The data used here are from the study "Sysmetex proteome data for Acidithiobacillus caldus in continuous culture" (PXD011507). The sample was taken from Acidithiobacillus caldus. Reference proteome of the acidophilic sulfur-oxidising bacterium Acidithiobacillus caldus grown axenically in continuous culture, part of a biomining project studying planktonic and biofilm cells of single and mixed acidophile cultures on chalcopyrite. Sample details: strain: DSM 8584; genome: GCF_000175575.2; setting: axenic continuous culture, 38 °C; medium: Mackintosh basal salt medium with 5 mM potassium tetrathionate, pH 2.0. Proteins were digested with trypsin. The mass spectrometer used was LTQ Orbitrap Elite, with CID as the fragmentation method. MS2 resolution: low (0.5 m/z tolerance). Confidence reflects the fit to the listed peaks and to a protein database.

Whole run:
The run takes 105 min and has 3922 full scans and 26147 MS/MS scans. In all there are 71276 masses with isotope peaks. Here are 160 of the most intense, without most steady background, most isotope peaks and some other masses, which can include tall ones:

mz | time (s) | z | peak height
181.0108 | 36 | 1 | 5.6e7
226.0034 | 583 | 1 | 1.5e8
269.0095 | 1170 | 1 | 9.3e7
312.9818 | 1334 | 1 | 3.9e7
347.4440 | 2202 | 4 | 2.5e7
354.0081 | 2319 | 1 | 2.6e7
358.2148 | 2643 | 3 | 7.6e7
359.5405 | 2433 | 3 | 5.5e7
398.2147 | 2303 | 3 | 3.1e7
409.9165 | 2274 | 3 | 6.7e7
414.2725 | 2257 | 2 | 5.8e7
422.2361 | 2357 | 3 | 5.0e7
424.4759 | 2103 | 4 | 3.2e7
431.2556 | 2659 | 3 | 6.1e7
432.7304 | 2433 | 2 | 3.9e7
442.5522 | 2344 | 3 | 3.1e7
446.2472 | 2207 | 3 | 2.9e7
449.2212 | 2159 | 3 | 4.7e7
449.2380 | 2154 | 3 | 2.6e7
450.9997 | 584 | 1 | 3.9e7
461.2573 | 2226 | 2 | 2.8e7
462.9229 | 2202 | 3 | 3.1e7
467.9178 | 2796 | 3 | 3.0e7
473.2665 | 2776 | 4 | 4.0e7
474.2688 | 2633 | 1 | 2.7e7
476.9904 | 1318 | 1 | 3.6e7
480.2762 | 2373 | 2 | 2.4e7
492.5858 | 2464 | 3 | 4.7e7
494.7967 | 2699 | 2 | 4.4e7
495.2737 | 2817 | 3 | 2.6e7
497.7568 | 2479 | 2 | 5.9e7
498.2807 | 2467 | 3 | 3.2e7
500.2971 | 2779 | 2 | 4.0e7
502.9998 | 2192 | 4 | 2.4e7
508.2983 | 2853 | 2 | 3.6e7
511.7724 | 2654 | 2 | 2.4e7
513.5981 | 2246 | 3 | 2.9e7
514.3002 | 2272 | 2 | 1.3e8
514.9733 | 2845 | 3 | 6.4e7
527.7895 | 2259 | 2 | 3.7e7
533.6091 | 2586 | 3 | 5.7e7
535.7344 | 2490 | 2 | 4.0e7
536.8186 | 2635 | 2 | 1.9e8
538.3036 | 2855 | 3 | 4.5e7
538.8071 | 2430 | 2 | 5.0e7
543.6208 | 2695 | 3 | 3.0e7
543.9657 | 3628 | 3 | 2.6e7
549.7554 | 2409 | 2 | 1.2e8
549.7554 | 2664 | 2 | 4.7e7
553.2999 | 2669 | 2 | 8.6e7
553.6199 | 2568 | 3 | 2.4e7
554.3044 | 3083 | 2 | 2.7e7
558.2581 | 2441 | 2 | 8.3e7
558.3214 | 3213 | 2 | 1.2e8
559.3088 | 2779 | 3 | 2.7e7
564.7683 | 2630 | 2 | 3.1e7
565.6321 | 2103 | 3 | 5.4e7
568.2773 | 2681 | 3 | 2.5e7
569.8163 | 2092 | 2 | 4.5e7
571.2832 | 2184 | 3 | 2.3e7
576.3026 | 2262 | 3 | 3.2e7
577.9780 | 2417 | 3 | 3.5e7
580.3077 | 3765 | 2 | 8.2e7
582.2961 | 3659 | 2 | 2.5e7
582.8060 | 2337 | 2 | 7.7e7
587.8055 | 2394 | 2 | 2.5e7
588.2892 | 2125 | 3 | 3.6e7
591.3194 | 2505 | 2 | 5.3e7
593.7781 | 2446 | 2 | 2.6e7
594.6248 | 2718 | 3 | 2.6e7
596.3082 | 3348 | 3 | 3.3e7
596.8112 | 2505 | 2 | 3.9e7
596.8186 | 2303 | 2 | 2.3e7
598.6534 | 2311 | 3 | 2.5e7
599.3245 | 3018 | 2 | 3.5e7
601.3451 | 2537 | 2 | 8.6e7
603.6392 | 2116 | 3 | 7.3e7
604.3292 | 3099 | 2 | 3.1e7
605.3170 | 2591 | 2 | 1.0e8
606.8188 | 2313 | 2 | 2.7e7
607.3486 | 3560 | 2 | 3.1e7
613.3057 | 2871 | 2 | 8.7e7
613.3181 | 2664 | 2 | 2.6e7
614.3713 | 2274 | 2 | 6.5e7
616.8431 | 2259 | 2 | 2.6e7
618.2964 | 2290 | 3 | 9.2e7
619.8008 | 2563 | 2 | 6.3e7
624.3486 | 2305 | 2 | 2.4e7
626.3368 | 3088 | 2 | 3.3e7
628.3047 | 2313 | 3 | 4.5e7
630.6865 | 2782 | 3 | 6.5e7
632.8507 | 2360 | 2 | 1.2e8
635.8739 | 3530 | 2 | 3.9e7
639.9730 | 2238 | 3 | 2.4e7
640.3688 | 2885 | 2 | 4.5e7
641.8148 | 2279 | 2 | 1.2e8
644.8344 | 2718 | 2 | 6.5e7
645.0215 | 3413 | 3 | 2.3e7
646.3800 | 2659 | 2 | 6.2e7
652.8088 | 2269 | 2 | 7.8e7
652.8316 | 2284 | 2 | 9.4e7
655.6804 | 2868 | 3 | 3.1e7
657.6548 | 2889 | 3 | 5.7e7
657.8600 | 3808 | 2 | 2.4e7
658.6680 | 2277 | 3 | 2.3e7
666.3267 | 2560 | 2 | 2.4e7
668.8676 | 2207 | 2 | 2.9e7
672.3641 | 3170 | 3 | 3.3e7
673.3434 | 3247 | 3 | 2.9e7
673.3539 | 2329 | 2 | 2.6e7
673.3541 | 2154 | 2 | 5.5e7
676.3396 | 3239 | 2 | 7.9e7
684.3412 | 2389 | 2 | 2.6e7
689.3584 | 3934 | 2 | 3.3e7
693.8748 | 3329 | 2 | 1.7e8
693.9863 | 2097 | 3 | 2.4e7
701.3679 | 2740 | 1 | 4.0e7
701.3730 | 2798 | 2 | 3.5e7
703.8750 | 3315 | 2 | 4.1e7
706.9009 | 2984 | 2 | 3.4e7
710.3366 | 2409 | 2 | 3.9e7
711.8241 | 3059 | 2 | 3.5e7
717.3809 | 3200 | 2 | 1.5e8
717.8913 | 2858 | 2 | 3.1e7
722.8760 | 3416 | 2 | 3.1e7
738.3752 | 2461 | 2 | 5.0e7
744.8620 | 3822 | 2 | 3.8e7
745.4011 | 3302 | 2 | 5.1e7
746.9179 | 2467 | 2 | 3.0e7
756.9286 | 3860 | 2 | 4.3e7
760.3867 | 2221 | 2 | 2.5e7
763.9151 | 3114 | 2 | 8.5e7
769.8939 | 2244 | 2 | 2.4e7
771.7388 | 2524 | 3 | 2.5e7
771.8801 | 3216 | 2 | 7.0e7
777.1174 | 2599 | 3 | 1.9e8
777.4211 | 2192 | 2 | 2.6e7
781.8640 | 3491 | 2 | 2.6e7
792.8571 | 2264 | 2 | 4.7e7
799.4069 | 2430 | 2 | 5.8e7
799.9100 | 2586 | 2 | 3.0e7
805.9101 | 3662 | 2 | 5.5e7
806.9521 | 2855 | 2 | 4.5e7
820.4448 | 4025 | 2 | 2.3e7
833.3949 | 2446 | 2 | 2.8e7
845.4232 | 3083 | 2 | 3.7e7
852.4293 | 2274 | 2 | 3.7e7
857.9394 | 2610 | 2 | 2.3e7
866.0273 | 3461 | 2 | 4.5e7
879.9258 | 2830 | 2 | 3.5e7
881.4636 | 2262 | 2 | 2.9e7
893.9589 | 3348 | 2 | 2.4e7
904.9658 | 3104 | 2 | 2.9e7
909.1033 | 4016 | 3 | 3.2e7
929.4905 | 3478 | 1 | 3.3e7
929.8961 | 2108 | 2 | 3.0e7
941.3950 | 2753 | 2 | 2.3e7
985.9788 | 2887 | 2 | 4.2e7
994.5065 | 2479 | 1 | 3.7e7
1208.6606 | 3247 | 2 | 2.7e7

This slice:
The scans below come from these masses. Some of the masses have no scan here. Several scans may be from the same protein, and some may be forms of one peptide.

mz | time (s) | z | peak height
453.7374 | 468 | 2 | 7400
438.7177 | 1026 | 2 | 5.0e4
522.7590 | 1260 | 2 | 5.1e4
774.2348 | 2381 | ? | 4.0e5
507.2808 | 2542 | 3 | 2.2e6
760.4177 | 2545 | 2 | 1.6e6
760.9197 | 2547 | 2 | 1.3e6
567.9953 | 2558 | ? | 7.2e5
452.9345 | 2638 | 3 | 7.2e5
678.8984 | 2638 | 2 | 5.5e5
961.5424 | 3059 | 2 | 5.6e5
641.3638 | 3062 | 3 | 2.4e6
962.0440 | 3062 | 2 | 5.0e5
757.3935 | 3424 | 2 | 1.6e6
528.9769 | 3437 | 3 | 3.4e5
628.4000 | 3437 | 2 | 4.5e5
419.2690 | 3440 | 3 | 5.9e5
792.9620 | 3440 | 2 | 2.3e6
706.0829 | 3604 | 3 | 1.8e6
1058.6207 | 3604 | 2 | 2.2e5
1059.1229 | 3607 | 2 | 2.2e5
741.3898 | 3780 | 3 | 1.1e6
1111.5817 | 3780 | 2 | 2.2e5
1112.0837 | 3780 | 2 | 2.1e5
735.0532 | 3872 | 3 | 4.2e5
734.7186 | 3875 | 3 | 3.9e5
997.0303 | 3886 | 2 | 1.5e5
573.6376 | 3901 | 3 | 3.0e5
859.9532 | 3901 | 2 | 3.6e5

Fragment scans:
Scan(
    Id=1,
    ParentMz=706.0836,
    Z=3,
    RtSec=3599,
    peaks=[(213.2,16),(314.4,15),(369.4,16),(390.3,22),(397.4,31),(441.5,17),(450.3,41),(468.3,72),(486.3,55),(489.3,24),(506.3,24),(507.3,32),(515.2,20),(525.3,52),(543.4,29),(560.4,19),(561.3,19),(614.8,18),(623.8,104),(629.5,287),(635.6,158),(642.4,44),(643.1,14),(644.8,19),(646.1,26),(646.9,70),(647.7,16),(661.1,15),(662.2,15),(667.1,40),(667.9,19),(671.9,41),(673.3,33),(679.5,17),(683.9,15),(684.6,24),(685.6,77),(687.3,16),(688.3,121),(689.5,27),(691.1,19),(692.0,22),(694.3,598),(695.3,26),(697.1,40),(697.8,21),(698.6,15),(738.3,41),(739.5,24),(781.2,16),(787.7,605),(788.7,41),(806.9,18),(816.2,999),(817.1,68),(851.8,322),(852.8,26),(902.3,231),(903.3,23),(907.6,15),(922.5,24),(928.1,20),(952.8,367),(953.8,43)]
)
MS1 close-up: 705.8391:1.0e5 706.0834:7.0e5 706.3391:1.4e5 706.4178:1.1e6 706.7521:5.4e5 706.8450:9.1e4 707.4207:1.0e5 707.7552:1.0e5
Leading candidate: VLTTAGPAPAWVLASRPALPK
Chance of being right: 90%
Fragment matches:
787.7  y15 2+
816.2  y16 2+
851.8  y17 2+
902.3  y18 2+
635.6  y19 3+
486.3  b5
543.4  b6
629.5  y19-H2O 3+
468.3  b5-H2O
952.8  y19 2+ or y9

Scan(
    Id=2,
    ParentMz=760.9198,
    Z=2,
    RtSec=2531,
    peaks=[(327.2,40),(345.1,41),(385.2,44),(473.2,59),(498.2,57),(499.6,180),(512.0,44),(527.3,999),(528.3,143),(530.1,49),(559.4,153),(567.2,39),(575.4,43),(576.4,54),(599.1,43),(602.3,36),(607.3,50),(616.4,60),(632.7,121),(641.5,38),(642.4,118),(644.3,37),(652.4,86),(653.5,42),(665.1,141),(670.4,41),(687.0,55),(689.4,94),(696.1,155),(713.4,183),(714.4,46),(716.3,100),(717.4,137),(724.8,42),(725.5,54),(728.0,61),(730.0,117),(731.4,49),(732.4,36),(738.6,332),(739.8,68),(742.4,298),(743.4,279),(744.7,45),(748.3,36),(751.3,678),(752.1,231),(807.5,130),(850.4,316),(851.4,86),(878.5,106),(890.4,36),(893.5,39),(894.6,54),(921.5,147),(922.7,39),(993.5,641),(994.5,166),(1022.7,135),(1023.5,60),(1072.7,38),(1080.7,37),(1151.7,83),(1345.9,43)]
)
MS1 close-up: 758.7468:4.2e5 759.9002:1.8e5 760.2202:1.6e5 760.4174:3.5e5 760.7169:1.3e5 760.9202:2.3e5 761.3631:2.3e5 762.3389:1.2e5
Leading candidate: AALLETAHADPAALR with an M+1 precursor
Chance of being right: 99%
Fragment matches:
527.3  y5
642.4  y6
713.4  y7
850.4  y8
921.5  y9
1022.7  y10
512.0  y10 2+
1151.7  y11
576.4  y11 2+
632.7  y12 2+
689.4  y13 2+
498.2  b5
670.4  b7
807.5  b8
878.5  b9
993.5  b10
652.4  b7-H2O
1072.7  b11-H2O
751.3  precursor-H2O 2+
528.3  y5 isotope
653.5  b7-H2O isotope
714.4  y7 isotope
851.4  y8 isotope
922.7  y9 isotope
994.5  b10 isotope
1023.5  y10 isotope

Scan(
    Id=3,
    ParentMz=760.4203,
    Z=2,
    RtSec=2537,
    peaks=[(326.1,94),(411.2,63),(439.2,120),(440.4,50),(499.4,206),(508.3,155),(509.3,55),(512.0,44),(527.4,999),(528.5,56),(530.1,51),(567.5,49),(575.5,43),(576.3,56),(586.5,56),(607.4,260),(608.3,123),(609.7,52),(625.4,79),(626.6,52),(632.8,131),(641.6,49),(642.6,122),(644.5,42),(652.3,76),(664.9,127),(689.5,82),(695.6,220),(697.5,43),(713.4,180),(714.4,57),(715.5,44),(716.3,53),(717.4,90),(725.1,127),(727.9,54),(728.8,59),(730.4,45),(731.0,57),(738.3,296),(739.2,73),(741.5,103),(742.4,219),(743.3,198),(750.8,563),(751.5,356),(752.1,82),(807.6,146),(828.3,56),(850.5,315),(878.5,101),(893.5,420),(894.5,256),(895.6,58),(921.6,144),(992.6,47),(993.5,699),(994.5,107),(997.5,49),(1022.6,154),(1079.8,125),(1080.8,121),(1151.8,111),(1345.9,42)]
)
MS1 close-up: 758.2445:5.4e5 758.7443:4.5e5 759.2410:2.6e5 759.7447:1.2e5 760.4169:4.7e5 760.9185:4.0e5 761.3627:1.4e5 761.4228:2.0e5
Leading candidate: AALLETAHADPAALR
Chance of being right: 99%
Fragment matches:
527.4  y5
713.4  y7
850.5  y8
921.6  y9
1022.6  y10
512.0  y10 2+
1151.8  y11
576.3  y11 2+
632.8  y12 2+
689.5  y13 2+
725.1  y14 2+
807.6  b8
878.5  b9
993.5  b10
625.4  y6-NH3
652.3  b7-H2O
751.5  precursor-H2O 2+
528.5  y5 isotope
714.4  y7 isotope
994.5  b10 isotope

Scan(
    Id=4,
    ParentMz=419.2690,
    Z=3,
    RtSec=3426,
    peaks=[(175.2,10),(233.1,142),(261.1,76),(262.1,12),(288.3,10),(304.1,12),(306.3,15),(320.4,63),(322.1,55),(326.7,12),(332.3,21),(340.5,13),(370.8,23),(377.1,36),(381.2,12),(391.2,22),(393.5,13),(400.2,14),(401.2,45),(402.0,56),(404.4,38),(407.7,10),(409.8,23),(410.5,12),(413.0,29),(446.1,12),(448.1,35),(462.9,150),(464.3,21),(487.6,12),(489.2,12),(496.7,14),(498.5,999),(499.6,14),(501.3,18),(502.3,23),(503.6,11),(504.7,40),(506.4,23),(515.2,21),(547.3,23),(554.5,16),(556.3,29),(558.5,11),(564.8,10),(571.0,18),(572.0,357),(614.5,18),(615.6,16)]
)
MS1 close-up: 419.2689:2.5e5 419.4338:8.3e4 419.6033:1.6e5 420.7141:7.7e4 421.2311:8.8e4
Leading candidate: LFAPLVQALRK
Chance of being right: 85%
Fragment matches:
462.9  y8 2+
498.5  y9 2+
572.0  y10 2+
261.1  b2
332.3  b3
233.1  a2

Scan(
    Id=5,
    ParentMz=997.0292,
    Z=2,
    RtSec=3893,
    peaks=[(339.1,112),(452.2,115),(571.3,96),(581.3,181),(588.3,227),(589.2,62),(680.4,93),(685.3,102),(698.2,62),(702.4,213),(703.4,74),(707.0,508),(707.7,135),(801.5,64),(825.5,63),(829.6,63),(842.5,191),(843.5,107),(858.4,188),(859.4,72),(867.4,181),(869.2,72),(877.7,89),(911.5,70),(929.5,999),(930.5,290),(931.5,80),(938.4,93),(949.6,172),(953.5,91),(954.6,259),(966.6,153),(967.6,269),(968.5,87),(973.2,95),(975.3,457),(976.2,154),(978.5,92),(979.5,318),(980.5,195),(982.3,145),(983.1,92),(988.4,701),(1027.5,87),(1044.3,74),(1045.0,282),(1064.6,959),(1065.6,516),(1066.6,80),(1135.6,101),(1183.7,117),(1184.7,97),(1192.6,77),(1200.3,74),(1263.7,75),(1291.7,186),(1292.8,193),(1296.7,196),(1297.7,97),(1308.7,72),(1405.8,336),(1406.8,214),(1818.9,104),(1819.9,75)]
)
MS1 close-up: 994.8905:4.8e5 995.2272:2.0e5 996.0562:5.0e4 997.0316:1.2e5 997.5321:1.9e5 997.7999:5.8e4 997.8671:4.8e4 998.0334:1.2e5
Leading candidate: (pyro)-QQVLEVLRDAGVNPTSQR
Chance of being right: 99%
Fragment matches:
588.3  y5
702.4  y6
801.5  y7
858.4  y8
929.5  y9
707.0  y13 2+
877.7  y16 2+
339.1  b3
452.2  b4
581.3  b5
680.4  b6
949.6  b8
1064.6  b9
1135.6  b10
1192.6  b11
1291.7  b12
1405.8  b13
1818.9  b17
571.3  y5-NH3
685.3  y6-NH3
911.5  y9-H2O
1027.5  y10-NH3
1296.7  y12-NH3
1263.7  a12
988.4  precursor-H2O 2+
589.2  y5 isotope
703.4  y6 isotope
859.4  y8 isotope
930.5  y9 isotope
1065.6  b9 isotope
1297.7  y12-NH3 isotope
1406.8  b13 isotope
1819.9  b17 isotope

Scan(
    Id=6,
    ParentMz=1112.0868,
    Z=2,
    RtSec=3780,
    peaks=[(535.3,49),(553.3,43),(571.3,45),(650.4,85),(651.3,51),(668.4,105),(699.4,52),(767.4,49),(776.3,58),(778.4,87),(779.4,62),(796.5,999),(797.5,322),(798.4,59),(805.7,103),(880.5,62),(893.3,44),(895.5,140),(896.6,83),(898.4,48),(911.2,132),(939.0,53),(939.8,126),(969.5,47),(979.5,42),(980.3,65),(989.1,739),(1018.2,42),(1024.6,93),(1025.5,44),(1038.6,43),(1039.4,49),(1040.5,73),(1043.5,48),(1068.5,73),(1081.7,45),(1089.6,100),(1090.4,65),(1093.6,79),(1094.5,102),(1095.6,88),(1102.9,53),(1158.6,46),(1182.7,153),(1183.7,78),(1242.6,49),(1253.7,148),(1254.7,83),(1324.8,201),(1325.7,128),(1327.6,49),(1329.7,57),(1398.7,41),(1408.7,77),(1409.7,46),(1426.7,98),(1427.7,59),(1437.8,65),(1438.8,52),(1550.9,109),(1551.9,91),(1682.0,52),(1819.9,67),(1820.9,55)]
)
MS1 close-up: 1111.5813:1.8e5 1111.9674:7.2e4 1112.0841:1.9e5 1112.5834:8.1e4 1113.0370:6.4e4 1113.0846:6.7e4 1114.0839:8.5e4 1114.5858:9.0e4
Leading candidate: MDVGPGDLIAASAEVPPALRDK with an M+1 precursor
Chance of being right: 99%
Fragment matches:
699.4  y6
796.5  y7
895.5  y8
1024.6  y9
1095.6  y10
1182.7  y11
1253.7  y12
1324.8  y13
1437.8  y14
1550.9  y15
1819.9  y18
939.0  y19 2+
898.4  b9
969.5  b10
1040.5  b11
1327.6  b14
1426.7  b15
778.4  y7-H2O
767.4  b8-H2O
880.5  b9-H2O
1408.7  b15-H2O
1398.7  a15
797.5  y7 isotope
896.6  y8 isotope
1025.5  y9 isotope
1183.7  y11 isotope
1254.7  y12 isotope
1325.7  y13 isotope
1427.7  b15 isotope
1438.8  y14 isotope
1551.9  y15 isotope
1820.9  y18 isotope

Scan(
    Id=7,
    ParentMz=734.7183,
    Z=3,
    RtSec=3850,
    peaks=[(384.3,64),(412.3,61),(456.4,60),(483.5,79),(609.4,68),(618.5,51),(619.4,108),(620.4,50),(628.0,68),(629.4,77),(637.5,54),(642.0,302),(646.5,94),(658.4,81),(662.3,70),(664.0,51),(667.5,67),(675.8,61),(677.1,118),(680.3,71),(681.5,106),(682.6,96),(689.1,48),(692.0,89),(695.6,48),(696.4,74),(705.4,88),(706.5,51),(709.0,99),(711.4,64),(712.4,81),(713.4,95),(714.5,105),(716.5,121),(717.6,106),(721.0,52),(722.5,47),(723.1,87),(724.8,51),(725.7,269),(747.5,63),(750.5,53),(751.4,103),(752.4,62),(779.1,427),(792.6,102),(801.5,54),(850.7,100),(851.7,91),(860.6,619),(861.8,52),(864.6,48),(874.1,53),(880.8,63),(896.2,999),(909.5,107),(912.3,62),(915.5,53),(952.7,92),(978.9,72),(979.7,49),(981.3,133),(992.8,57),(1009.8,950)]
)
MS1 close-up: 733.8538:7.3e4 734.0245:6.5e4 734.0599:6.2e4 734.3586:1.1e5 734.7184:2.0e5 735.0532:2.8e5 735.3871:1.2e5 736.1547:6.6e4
Leading candidate: ALGGLAYGFHPLEEGAYAPLR
Chance of being right: 99%
Fragment matches:
456.4  y4
619.4  y5
747.5  y7
677.1  y12 2+
750.5  y13 2+
779.1  y14 2+
860.6  y15 2+
896.2  y16 2+
952.7  y17 2+
981.3  y18 2+
1009.8  y19 2+
412.3  b5
483.5  b6
646.5  b7
850.7  b9
664.0  b13 2+
792.6  b16 2+
874.1  b17 2+
909.5  b18 2+
620.4  y5 isotope

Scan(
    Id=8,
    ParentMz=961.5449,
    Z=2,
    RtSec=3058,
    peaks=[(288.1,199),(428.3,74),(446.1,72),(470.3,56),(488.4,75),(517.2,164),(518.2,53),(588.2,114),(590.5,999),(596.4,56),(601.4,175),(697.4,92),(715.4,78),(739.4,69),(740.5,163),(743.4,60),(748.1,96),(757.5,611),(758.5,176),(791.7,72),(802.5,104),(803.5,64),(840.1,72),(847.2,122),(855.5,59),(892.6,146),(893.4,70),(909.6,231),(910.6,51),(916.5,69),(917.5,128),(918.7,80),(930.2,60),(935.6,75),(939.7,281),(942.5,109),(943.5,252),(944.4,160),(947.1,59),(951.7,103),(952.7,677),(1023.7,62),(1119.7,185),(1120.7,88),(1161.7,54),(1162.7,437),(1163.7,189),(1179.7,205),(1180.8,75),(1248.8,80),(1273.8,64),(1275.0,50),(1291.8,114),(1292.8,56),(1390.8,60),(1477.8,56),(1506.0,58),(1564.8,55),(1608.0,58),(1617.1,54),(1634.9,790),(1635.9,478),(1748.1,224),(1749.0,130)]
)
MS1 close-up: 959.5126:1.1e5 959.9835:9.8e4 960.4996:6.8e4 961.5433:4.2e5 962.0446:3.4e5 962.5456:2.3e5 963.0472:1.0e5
Leading candidate: IVQSSVEPLPDRLAEIR
Chance of being right: 99%
Fragment matches:
288.1  y2
488.4  y4
601.4  y5
757.5  y6
1179.7  y10
590.5  y10 2+
748.1  y13 2+
791.7  y14 2+
428.3  b4
743.4  b7
1506.0  b14
1634.9  b15
1748.1  b16
470.3  y4-H2O
740.5  y6-NH3
1161.7  y10-H2O
1162.7  y10-NH3
1291.8  y11-NH3
1390.8  y12-NH3
1564.8  y14-NH3
596.4  b6-H2O
935.6  b9-H2O
715.4  a7
952.7  precursor-H2O 2+
758.5  y6 isotope
1163.7  y10-NH3 isotope
1180.8  y10 isotope
1292.8  y11-NH3 isotope
1635.9  b15 isotope
1749.0  b16 isotope

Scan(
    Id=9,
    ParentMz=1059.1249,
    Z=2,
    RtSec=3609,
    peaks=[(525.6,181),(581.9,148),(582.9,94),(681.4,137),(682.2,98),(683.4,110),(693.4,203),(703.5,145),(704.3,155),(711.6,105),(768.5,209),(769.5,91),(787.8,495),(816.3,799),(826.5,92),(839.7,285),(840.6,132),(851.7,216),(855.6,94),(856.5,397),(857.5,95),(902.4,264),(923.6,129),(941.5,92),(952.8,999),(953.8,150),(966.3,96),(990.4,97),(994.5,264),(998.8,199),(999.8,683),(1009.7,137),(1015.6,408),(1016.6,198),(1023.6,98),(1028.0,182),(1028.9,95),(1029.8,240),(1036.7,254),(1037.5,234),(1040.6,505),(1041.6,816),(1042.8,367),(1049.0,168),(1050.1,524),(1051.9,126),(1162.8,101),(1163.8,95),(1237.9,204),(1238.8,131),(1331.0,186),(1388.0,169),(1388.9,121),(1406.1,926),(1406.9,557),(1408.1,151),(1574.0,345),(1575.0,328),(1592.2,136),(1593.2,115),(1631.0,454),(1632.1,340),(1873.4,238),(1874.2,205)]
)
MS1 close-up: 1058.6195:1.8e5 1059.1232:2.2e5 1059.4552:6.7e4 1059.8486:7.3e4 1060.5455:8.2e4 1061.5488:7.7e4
Leading candidate: VLTTAGPAPAWVLASRPALPK with an M+1 precursor
Chance of being right: 99%
Fragment matches:
525.6  y5
681.4  y6
768.5  y7
839.7  y8
952.8  y9
1051.9  y10
1237.9  y11
1406.1  y13
1574.0  y15
787.8  y15 2+
1631.0  y16
816.3  y16 2+
902.4  y18 2+
711.6  b8
1592.2  b16
1873.4  b19
1388.0  y13-H2O
1331.0  b14-H2O
851.7  y17 2+ or a10
1050.1  precursor-H2O 2+
769.5  y7 isotope
840.6  y8 isotope
953.8  y9 isotope
1238.8  y11 isotope
1388.9  y13-H2O isotope
1406.9  y13 isotope
1575.0  y15 isotope
1593.2  b16 isotope
1632.1  y16 isotope
1874.2  b19 isotope

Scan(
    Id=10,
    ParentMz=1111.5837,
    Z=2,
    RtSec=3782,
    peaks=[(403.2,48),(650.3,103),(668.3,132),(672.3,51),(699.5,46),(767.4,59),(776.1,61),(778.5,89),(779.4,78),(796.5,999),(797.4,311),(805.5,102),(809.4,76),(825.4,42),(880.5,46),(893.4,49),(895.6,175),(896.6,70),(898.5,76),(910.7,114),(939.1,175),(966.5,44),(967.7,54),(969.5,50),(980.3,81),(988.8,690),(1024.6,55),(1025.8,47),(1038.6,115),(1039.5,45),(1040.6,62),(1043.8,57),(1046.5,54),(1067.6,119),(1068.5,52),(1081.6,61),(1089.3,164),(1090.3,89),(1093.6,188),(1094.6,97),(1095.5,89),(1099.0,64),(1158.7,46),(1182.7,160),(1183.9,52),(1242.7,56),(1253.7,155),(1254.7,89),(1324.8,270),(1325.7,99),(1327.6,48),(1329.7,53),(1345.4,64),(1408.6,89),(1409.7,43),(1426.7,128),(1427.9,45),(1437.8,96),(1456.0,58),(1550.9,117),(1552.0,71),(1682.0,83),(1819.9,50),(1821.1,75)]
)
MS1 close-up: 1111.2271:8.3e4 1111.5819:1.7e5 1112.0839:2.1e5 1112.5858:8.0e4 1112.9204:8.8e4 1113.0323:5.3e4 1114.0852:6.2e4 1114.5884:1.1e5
Leading candidate: MDVGPGDLIAASAEVPPALRDK
Chance of being right: 99%
Fragment matches:
699.5  y6
796.5  y7
895.6  y8
1024.6  y9
1182.7  y11
1253.7  y12
1324.8  y13
1437.8  y14
1550.9  y15
776.1  y15 2+
1819.9  y18
910.7  y18 2+
939.1  y19 2+
988.8  y20 2+
403.2  b4
672.3  b7
898.5  b9
969.5  b10
1040.6  b11
1327.6  b14
1426.7  b15
1038.6  b21 2+
778.5  y7-H2O
767.4  b8-H2O
880.5  b9-H2O
1408.6  b15-H2O
797.4  y7 isotope
896.6  y8 isotope
1183.9  y11 isotope
1254.7  y12 isotope
1325.7  y13 isotope
1552.0  y15 isotope

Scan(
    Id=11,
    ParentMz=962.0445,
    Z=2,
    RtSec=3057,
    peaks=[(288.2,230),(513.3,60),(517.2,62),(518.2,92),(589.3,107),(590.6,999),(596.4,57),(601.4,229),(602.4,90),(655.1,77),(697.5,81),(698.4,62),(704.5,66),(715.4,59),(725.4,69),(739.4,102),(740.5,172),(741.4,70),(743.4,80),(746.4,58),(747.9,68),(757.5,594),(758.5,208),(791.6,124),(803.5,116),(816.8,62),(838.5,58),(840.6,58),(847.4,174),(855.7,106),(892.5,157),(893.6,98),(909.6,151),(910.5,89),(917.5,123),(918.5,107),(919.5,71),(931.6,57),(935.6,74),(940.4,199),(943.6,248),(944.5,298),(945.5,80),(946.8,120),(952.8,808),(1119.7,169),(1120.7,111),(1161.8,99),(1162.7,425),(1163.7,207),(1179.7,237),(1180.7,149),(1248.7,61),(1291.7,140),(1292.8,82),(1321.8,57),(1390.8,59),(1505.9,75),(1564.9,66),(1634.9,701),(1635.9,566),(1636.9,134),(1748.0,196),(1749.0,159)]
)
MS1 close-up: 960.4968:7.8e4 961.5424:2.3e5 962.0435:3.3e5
Leading candidate: IVQSSVEPLPDRLAEIR with an M+1 precursor
Chance of being right: 99%
Fragment matches:
288.2  y2
601.4  y5
757.5  y6
1179.7  y10
590.6  y10 2+
655.1  y11 2+
704.5  y12 2+
747.9  y13 2+
791.6  y14 2+
855.7  y15 2+
743.4  b7
840.6  b8
1321.8  b12
1505.9  b14
1634.9  b15
1748.0  b16
740.5  y6-NH3
1162.7  y10-NH3
1291.7  y11-NH3
1390.8  y12-NH3
1564.9  y14-NH3
596.4  b6-H2O
725.4  b7-H2O
935.6  b9-H2O
715.4  a7
952.8  precursor-H2O 2+
602.4  y5 isotope
741.4  y6-NH3 isotope
758.5  y6 isotope
1163.7  y10-NH3 isotope
1180.7  y10 isotope
1292.8  y11-NH3 isotope
1635.9  b15 isotope
1749.0  b16 isotope

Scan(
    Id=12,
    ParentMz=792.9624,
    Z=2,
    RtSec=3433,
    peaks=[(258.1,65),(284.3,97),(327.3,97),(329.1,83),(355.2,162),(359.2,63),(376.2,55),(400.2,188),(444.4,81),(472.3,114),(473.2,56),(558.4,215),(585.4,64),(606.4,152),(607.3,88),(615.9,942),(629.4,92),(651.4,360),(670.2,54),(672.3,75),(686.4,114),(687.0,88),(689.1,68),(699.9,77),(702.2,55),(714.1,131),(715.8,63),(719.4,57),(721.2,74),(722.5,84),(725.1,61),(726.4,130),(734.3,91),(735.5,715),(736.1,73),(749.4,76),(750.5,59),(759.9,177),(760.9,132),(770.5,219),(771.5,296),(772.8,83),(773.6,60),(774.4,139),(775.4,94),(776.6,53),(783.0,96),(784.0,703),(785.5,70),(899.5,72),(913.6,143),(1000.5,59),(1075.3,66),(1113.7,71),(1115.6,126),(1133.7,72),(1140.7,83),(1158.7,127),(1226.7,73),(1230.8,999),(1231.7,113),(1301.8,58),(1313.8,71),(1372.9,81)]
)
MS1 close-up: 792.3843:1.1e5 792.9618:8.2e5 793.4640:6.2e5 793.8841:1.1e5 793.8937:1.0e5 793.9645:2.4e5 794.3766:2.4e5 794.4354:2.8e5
Leading candidate: LVAAPGYQVTLLSRP
Chance of being right: 99%
Fragment matches:
359.2  y3
472.3  y4
585.4  y5
686.4  y6
785.5  y7
913.6  y8
1133.7  y10
1230.8  y11
615.9  y11 2+
1301.8  y12
651.4  y12 2+
1372.9  y13
687.0  y13 2+
284.3  b3
355.2  b4
672.3  b7
899.5  b9
1000.5  b10
1113.7  b11
1226.7  b12
1313.8  b13
735.5  b14 2+
1115.6  y10-H2O
558.4  y10-H2O 2+
327.3  a4
784.0  precursor-H2O 2+
1231.7  y11 isotope

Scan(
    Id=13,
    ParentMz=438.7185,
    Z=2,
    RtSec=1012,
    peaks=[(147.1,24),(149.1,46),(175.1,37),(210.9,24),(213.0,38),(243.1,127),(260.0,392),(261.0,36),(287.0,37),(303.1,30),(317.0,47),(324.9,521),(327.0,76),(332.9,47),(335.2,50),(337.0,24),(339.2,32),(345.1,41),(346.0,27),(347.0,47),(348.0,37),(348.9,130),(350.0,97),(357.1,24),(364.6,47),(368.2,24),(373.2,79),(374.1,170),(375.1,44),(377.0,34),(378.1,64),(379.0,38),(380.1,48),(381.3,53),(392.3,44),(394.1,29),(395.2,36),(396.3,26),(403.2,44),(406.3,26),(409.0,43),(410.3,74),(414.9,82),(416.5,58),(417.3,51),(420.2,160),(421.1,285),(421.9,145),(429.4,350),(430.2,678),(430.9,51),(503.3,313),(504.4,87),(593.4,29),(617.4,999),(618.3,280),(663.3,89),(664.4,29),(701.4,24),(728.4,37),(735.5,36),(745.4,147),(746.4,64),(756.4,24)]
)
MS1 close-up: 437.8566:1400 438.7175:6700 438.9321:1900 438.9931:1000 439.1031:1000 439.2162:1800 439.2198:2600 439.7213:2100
Leading candidate: MQNPATSK
Chance of being right: 99%
Fragment matches:
147.1  y1
335.2  y3
406.3  y4
503.3  y5
617.4  y6
745.4  y7
260.0  b2
374.1  b3
728.4  y7-NH3
243.1  b2-NH3
357.1  b3-NH3
430.2  precursor-H2O 2+
375.1  b3 isotope
504.4  y5 isotope
618.3  y6 isotope
746.4  y7 isotope

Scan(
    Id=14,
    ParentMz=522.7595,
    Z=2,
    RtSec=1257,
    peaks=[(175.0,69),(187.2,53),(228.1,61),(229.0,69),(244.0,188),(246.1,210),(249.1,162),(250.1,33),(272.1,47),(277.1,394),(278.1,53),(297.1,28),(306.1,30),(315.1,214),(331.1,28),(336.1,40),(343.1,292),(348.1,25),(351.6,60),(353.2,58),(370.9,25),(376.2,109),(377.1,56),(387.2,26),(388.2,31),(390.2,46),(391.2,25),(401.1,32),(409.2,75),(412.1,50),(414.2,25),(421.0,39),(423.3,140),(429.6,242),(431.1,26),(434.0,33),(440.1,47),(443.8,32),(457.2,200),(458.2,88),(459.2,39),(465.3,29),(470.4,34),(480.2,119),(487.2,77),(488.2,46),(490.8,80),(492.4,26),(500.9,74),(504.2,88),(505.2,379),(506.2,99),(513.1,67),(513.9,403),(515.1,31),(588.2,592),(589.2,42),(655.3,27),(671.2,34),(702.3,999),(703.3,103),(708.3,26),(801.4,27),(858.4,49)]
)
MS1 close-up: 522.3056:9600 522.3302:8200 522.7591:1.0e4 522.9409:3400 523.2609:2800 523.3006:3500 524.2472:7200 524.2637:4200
Relative to scan 5, this peptide measures about 948.54 Da lighter. Shared peaks include scan 5's y5, y6, y7 and y8. Moved by the same mass: that scan's b10 to 187.2 (b2 here), b11 to 244.0 (b3 here), b12 to 343.1 (b4 here), b13 to 457.2 (b5 here).
Leading candidate: DAGVNPTSQR
Chance of being right: 99%
Fragment matches:
175.0  y1
390.2  y3
588.2  y5
702.3  y6
351.6  y6 2+
801.4  y7
858.4  y8
429.6  y8 2+
187.2  b2
244.0  b3
343.1  b4
457.2  b5
655.3  b7
440.1  b5-NH3
315.1  a4
513.9  precursor-H2O 2+
589.2  y5 isotope
703.3  y6 isotope

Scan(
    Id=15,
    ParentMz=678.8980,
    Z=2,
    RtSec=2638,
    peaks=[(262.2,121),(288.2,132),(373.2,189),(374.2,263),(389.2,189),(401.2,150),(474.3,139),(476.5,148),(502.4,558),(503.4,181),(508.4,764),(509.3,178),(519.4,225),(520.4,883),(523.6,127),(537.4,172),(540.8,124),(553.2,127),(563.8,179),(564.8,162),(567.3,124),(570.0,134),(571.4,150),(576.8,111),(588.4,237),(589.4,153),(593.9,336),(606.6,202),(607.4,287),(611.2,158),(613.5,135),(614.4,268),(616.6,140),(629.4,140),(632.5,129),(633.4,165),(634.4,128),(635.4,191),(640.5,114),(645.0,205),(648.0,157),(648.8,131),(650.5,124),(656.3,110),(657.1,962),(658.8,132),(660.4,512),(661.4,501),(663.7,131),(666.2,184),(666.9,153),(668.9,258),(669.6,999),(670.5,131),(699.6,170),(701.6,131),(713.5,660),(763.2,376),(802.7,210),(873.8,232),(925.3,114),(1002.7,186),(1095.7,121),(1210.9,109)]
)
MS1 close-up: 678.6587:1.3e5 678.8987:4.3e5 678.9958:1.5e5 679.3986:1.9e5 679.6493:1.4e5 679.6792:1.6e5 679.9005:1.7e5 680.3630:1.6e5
Leading candidate: VALAEATLGRIDK
Chance of being right: 99%
Fragment matches:
262.2  y2
588.4  y5
701.6  y6
802.7  y7
873.8  y8
1002.7  y9
593.9  y11 2+
1095.7  b11
1210.9  b12
537.4  b6-H2O or y10 2+
669.6  precursor-H2O 2+

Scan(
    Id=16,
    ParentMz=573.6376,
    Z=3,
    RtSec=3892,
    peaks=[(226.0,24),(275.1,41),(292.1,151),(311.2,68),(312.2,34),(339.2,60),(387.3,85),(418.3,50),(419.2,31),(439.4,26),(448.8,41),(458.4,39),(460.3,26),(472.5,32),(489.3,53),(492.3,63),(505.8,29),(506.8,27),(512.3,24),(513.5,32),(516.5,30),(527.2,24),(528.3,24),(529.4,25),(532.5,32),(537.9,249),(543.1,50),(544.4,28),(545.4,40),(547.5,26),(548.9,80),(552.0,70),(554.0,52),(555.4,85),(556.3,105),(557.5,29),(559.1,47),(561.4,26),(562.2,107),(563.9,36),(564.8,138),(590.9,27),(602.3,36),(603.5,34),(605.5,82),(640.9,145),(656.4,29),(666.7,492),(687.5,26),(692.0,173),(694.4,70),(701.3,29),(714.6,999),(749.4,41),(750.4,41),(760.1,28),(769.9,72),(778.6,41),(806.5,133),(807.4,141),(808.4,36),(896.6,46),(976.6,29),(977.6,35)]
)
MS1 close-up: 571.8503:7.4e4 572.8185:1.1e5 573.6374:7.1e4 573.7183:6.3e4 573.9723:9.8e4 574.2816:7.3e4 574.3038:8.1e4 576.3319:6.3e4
Leading candidate: YQFALLSPLMHEAAK
Chance of being right: 99%
Fragment matches:
418.3  y4
555.4  y5
896.6  y8
448.8  y8 2+
548.9  y10 2+
605.5  y11 2+
640.9  y12 2+
714.6  y13 2+
292.1  b2
806.5  b7-NH3

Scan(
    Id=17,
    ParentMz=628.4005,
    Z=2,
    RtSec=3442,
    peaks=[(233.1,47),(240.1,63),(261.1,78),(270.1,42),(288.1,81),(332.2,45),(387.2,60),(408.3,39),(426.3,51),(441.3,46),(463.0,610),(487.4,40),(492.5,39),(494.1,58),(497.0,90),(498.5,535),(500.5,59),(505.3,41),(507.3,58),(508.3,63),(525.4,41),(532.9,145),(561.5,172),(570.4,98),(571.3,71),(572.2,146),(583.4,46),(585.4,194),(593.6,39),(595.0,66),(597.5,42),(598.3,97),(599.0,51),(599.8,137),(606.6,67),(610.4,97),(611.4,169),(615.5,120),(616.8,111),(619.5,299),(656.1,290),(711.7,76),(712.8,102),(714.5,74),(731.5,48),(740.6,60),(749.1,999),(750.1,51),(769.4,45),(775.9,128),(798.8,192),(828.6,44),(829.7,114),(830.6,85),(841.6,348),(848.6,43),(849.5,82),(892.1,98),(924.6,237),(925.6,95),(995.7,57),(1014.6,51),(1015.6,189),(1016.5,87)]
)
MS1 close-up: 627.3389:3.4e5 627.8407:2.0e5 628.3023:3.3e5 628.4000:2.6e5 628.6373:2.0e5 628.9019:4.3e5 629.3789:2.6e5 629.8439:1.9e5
The same neutral mass as scan 4, in a different charge state and at about the same time. The peaks in common include scan 4's b2, b3, y8 2+, y9 2+ and y10 2+.
Leading candidate: LFAPLVQALRK
Chance of being right: 99%
Fragment matches:
487.4  y4
615.5  y5
714.5  y6
924.6  y8
463.0  y8 2+
995.7  y9
498.5  y9 2+
572.2  y10 2+
261.1  b2
332.2  b3
769.4  b7
598.3  y5-NH3
233.1  a2
619.5  precursor-H2O 2+
925.6  y8 isotope

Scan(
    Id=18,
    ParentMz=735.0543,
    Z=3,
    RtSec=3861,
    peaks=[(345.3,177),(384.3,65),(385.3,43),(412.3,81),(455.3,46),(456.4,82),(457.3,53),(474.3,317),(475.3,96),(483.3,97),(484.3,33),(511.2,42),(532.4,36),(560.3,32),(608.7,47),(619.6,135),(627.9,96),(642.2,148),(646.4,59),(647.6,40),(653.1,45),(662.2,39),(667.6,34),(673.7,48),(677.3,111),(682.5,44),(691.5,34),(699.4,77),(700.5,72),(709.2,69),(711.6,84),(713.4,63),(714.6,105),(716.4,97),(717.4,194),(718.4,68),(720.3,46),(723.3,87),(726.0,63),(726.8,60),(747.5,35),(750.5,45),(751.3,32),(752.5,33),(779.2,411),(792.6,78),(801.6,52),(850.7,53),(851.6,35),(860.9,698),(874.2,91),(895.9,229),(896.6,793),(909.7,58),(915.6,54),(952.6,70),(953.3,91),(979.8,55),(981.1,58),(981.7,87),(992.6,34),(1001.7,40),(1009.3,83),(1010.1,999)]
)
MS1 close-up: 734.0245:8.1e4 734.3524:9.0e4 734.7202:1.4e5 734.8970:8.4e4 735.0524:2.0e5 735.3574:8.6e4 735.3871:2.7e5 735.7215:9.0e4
Leading candidate: ALGGLAYGFHPLEEGAYAPLR with an M+1 precursor
Chance of being right: 99%
Fragment matches:
456.4  y4
619.6  y5
747.5  y7
677.3  y12 2+
750.5  y13 2+
779.2  y14 2+
860.9  y15 2+
895.9  y16 2+
952.6  y17 2+
981.1  y18 2+
412.3  b5
483.3  b6
646.4  b7
792.6  b16 2+
874.2  b17 2+
909.7  b18 2+
484.3  b6 isotope

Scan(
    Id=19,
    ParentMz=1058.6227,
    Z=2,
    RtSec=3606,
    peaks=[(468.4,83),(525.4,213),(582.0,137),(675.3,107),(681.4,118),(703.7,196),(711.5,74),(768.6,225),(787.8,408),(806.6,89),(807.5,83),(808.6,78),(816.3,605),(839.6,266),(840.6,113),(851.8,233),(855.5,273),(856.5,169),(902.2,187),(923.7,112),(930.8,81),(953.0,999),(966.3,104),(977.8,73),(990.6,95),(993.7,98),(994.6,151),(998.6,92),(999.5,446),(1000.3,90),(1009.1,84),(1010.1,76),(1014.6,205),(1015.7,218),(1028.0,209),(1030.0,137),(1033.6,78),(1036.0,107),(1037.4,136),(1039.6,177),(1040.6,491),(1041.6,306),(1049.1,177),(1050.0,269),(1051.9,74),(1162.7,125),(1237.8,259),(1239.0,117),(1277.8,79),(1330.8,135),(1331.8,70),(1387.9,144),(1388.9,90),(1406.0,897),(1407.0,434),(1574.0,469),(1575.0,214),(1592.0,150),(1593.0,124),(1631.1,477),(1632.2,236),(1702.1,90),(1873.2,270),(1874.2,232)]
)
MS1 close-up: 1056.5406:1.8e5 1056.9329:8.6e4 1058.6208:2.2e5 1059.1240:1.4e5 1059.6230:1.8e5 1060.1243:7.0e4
The same neutral mass as scan 1, in a different charge state and at about the same time. Shared peaks include that scan's y15 2+, y16 2+, y17 2+ and y18 2+.
Leading candidate: VLTTAGPAPAWVLASRPALPK
Chance of being right: 99%
Fragment matches:
681.4  y6
768.6  y7
839.6  y8
1051.9  y10
1237.8  y11
1406.0  y13
703.7  y13 2+
1574.0  y15
787.8  y15 2+
1631.1  y16
816.3  y16 2+
1702.1  y17
851.8  y17 2+
902.2  y18 2+
953.0  y19 2+
1009.1  y20 2+
711.5  b8
808.6  b9
1277.8  b13
1592.0  b16
1873.2  b19
468.4  b5-H2O
1330.8  b14-H2O
525.4  b6-H2O or y5
1050.0  precursor-H2O 2+
840.6  y8 isotope
1239.0  y11 isotope
1407.0  y13 isotope
1593.0  b16 isotope
1632.2  y16 isotope
1874.2  b19 isotope

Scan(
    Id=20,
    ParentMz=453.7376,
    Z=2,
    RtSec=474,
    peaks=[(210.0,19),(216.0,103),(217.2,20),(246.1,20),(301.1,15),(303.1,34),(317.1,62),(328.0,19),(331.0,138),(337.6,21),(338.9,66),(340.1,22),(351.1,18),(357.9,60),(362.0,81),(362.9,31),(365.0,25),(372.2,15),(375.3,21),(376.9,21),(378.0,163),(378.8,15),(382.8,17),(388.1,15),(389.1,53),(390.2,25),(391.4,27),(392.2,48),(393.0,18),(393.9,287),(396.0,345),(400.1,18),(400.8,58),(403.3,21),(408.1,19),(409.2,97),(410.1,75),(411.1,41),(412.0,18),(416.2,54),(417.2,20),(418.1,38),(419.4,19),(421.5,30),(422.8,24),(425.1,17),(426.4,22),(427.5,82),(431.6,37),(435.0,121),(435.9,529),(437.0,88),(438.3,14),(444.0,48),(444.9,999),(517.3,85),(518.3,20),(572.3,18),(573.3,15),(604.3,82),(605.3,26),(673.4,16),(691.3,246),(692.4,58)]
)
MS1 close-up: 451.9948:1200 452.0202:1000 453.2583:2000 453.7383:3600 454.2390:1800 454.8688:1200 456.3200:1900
Leading candidate: TNSSTVARA
Chance of being right: 99%
Fragment matches:
246.1  y2
317.1  y3
416.2  y4
517.3  y5
604.3  y6
691.3  y7
216.0  b2
303.1  b3
409.2  b8 2+
444.9  precursor-H2O 2+
417.2  y4 isotope
518.3  y5 isotope
605.3  y6 isotope
692.4  y7 isotope

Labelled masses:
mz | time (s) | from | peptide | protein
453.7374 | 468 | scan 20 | TNSSTVARA | fur
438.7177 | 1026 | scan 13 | MQNPATSK | fur
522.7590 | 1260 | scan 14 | DAGVNPTSQR | fur
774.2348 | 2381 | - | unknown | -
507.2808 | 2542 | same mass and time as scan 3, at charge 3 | AALLETAHADPAALR | Phosphonate ABC transporter substrate-binding protein (A0A1E7YLP0)
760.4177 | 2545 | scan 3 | AALLETAHADPAALR | Phosphonate ABC transporter substrate-binding protein (A0A1E7YLP0)
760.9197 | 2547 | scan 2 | AALLETAHADPAALR with an M+1 precursor | Phosphonate ABC transporter substrate-binding protein (A0A1E7YLP0)
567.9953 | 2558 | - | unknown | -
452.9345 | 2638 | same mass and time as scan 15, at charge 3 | VALAEATLGRIDK | coaD
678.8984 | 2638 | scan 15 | VALAEATLGRIDK | coaD
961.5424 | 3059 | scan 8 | IVQSSVEPLPDRLAEIR | Zinc finger/thioredoxin putative domain-containing protein (A0A1E7YWQ7)
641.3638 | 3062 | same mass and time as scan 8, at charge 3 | IVQSSVEPLPDRLAEIR | Zinc finger/thioredoxin putative domain-containing protein (A0A1E7YWQ7)
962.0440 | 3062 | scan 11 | IVQSSVEPLPDRLAEIR with an M+1 precursor | Zinc finger/thioredoxin putative domain-containing protein (A0A1E7YWQ7)
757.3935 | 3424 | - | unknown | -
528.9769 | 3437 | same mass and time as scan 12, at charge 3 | LVAAPGYQVTLLSRP | Zinc finger/thioredoxin putative domain-containing protein (A0A1E7YWQ7)
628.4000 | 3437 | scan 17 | LFAPLVQALRK | Phosphonate ABC transporter substrate-binding protein (A0A1E7YLP0)
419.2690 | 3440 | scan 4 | LFAPLVQALRK | Phosphonate ABC transporter substrate-binding protein (A0A1E7YLP0)
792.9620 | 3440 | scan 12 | LVAAPGYQVTLLSRP | Zinc finger/thioredoxin putative domain-containing protein (A0A1E7YWQ7)
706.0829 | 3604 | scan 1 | VLTTAGPAPAWVLASRPALPK | Phosphonate ABC transporter substrate-binding protein (A0A1E7YLP0)
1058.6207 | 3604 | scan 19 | VLTTAGPAPAWVLASRPALPK | Phosphonate ABC transporter substrate-binding protein (A0A1E7YLP0)
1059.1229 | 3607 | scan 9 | VLTTAGPAPAWVLASRPALPK with an M+1 precursor | Phosphonate ABC transporter substrate-binding protein (A0A1E7YLP0)
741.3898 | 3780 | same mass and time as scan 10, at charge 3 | MDVGPGDLIAASAEVPPALRDK | Phosphonate ABC transporter substrate-binding protein (A0A1E7YLP0)
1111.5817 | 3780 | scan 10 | MDVGPGDLIAASAEVPPALRDK | Phosphonate ABC transporter substrate-binding protein (A0A1E7YLP0)
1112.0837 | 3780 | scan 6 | MDVGPGDLIAASAEVPPALRDK with an M+1 precursor | Phosphonate ABC transporter substrate-binding protein (A0A1E7YLP0)
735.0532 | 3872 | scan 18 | ALGGLAYGFHPLEEGAYAPLR with an M+1 precursor | Phosphonate ABC transporter substrate-binding protein (A0A1E7YLP0)
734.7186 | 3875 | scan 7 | ALGGLAYGFHPLEEGAYAPLR | Phosphonate ABC transporter substrate-binding protein (A0A1E7YLP0)
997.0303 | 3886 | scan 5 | (pyro)-QQVLEVLRDAGVNPTSQR | fur
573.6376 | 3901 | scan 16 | YQFALLSPLMHEAAK | Phosphonate ABC transporter substrate-binding protein (A0A1E7YLP0)
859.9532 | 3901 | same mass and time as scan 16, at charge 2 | YQFALLSPLMHEAAK | Phosphonate ABC transporter substrate-binding protein (A0A1E7YLP0)

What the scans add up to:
- Scans 1, 2, 3, 4, 6, 7, 9, 10, 16, 17, 18 and 19: 6 peptides of Phosphonate ABC transporter substrate-binding protein (BAE27_09525, A0A1E7YLP0). These scans cover residues 205-226, 229-264, 300-310, 336-350 and 458-478 of its 508 residues.
- Scans 5, 13, 14 and 20: 4 peptides of Ferric uptake regulation protein (fur, B7SV10). These scans cover residues 1-26 and 139-147 of its 147 residues.
- Scans 8, 11 and 12: 2 peptides of Zinc finger/thioredoxin putative domain-containing protein (BAE27_11840, A0A1E7YWQ7). These scans cover residues 117-133 and 197-211 of its 211 residues.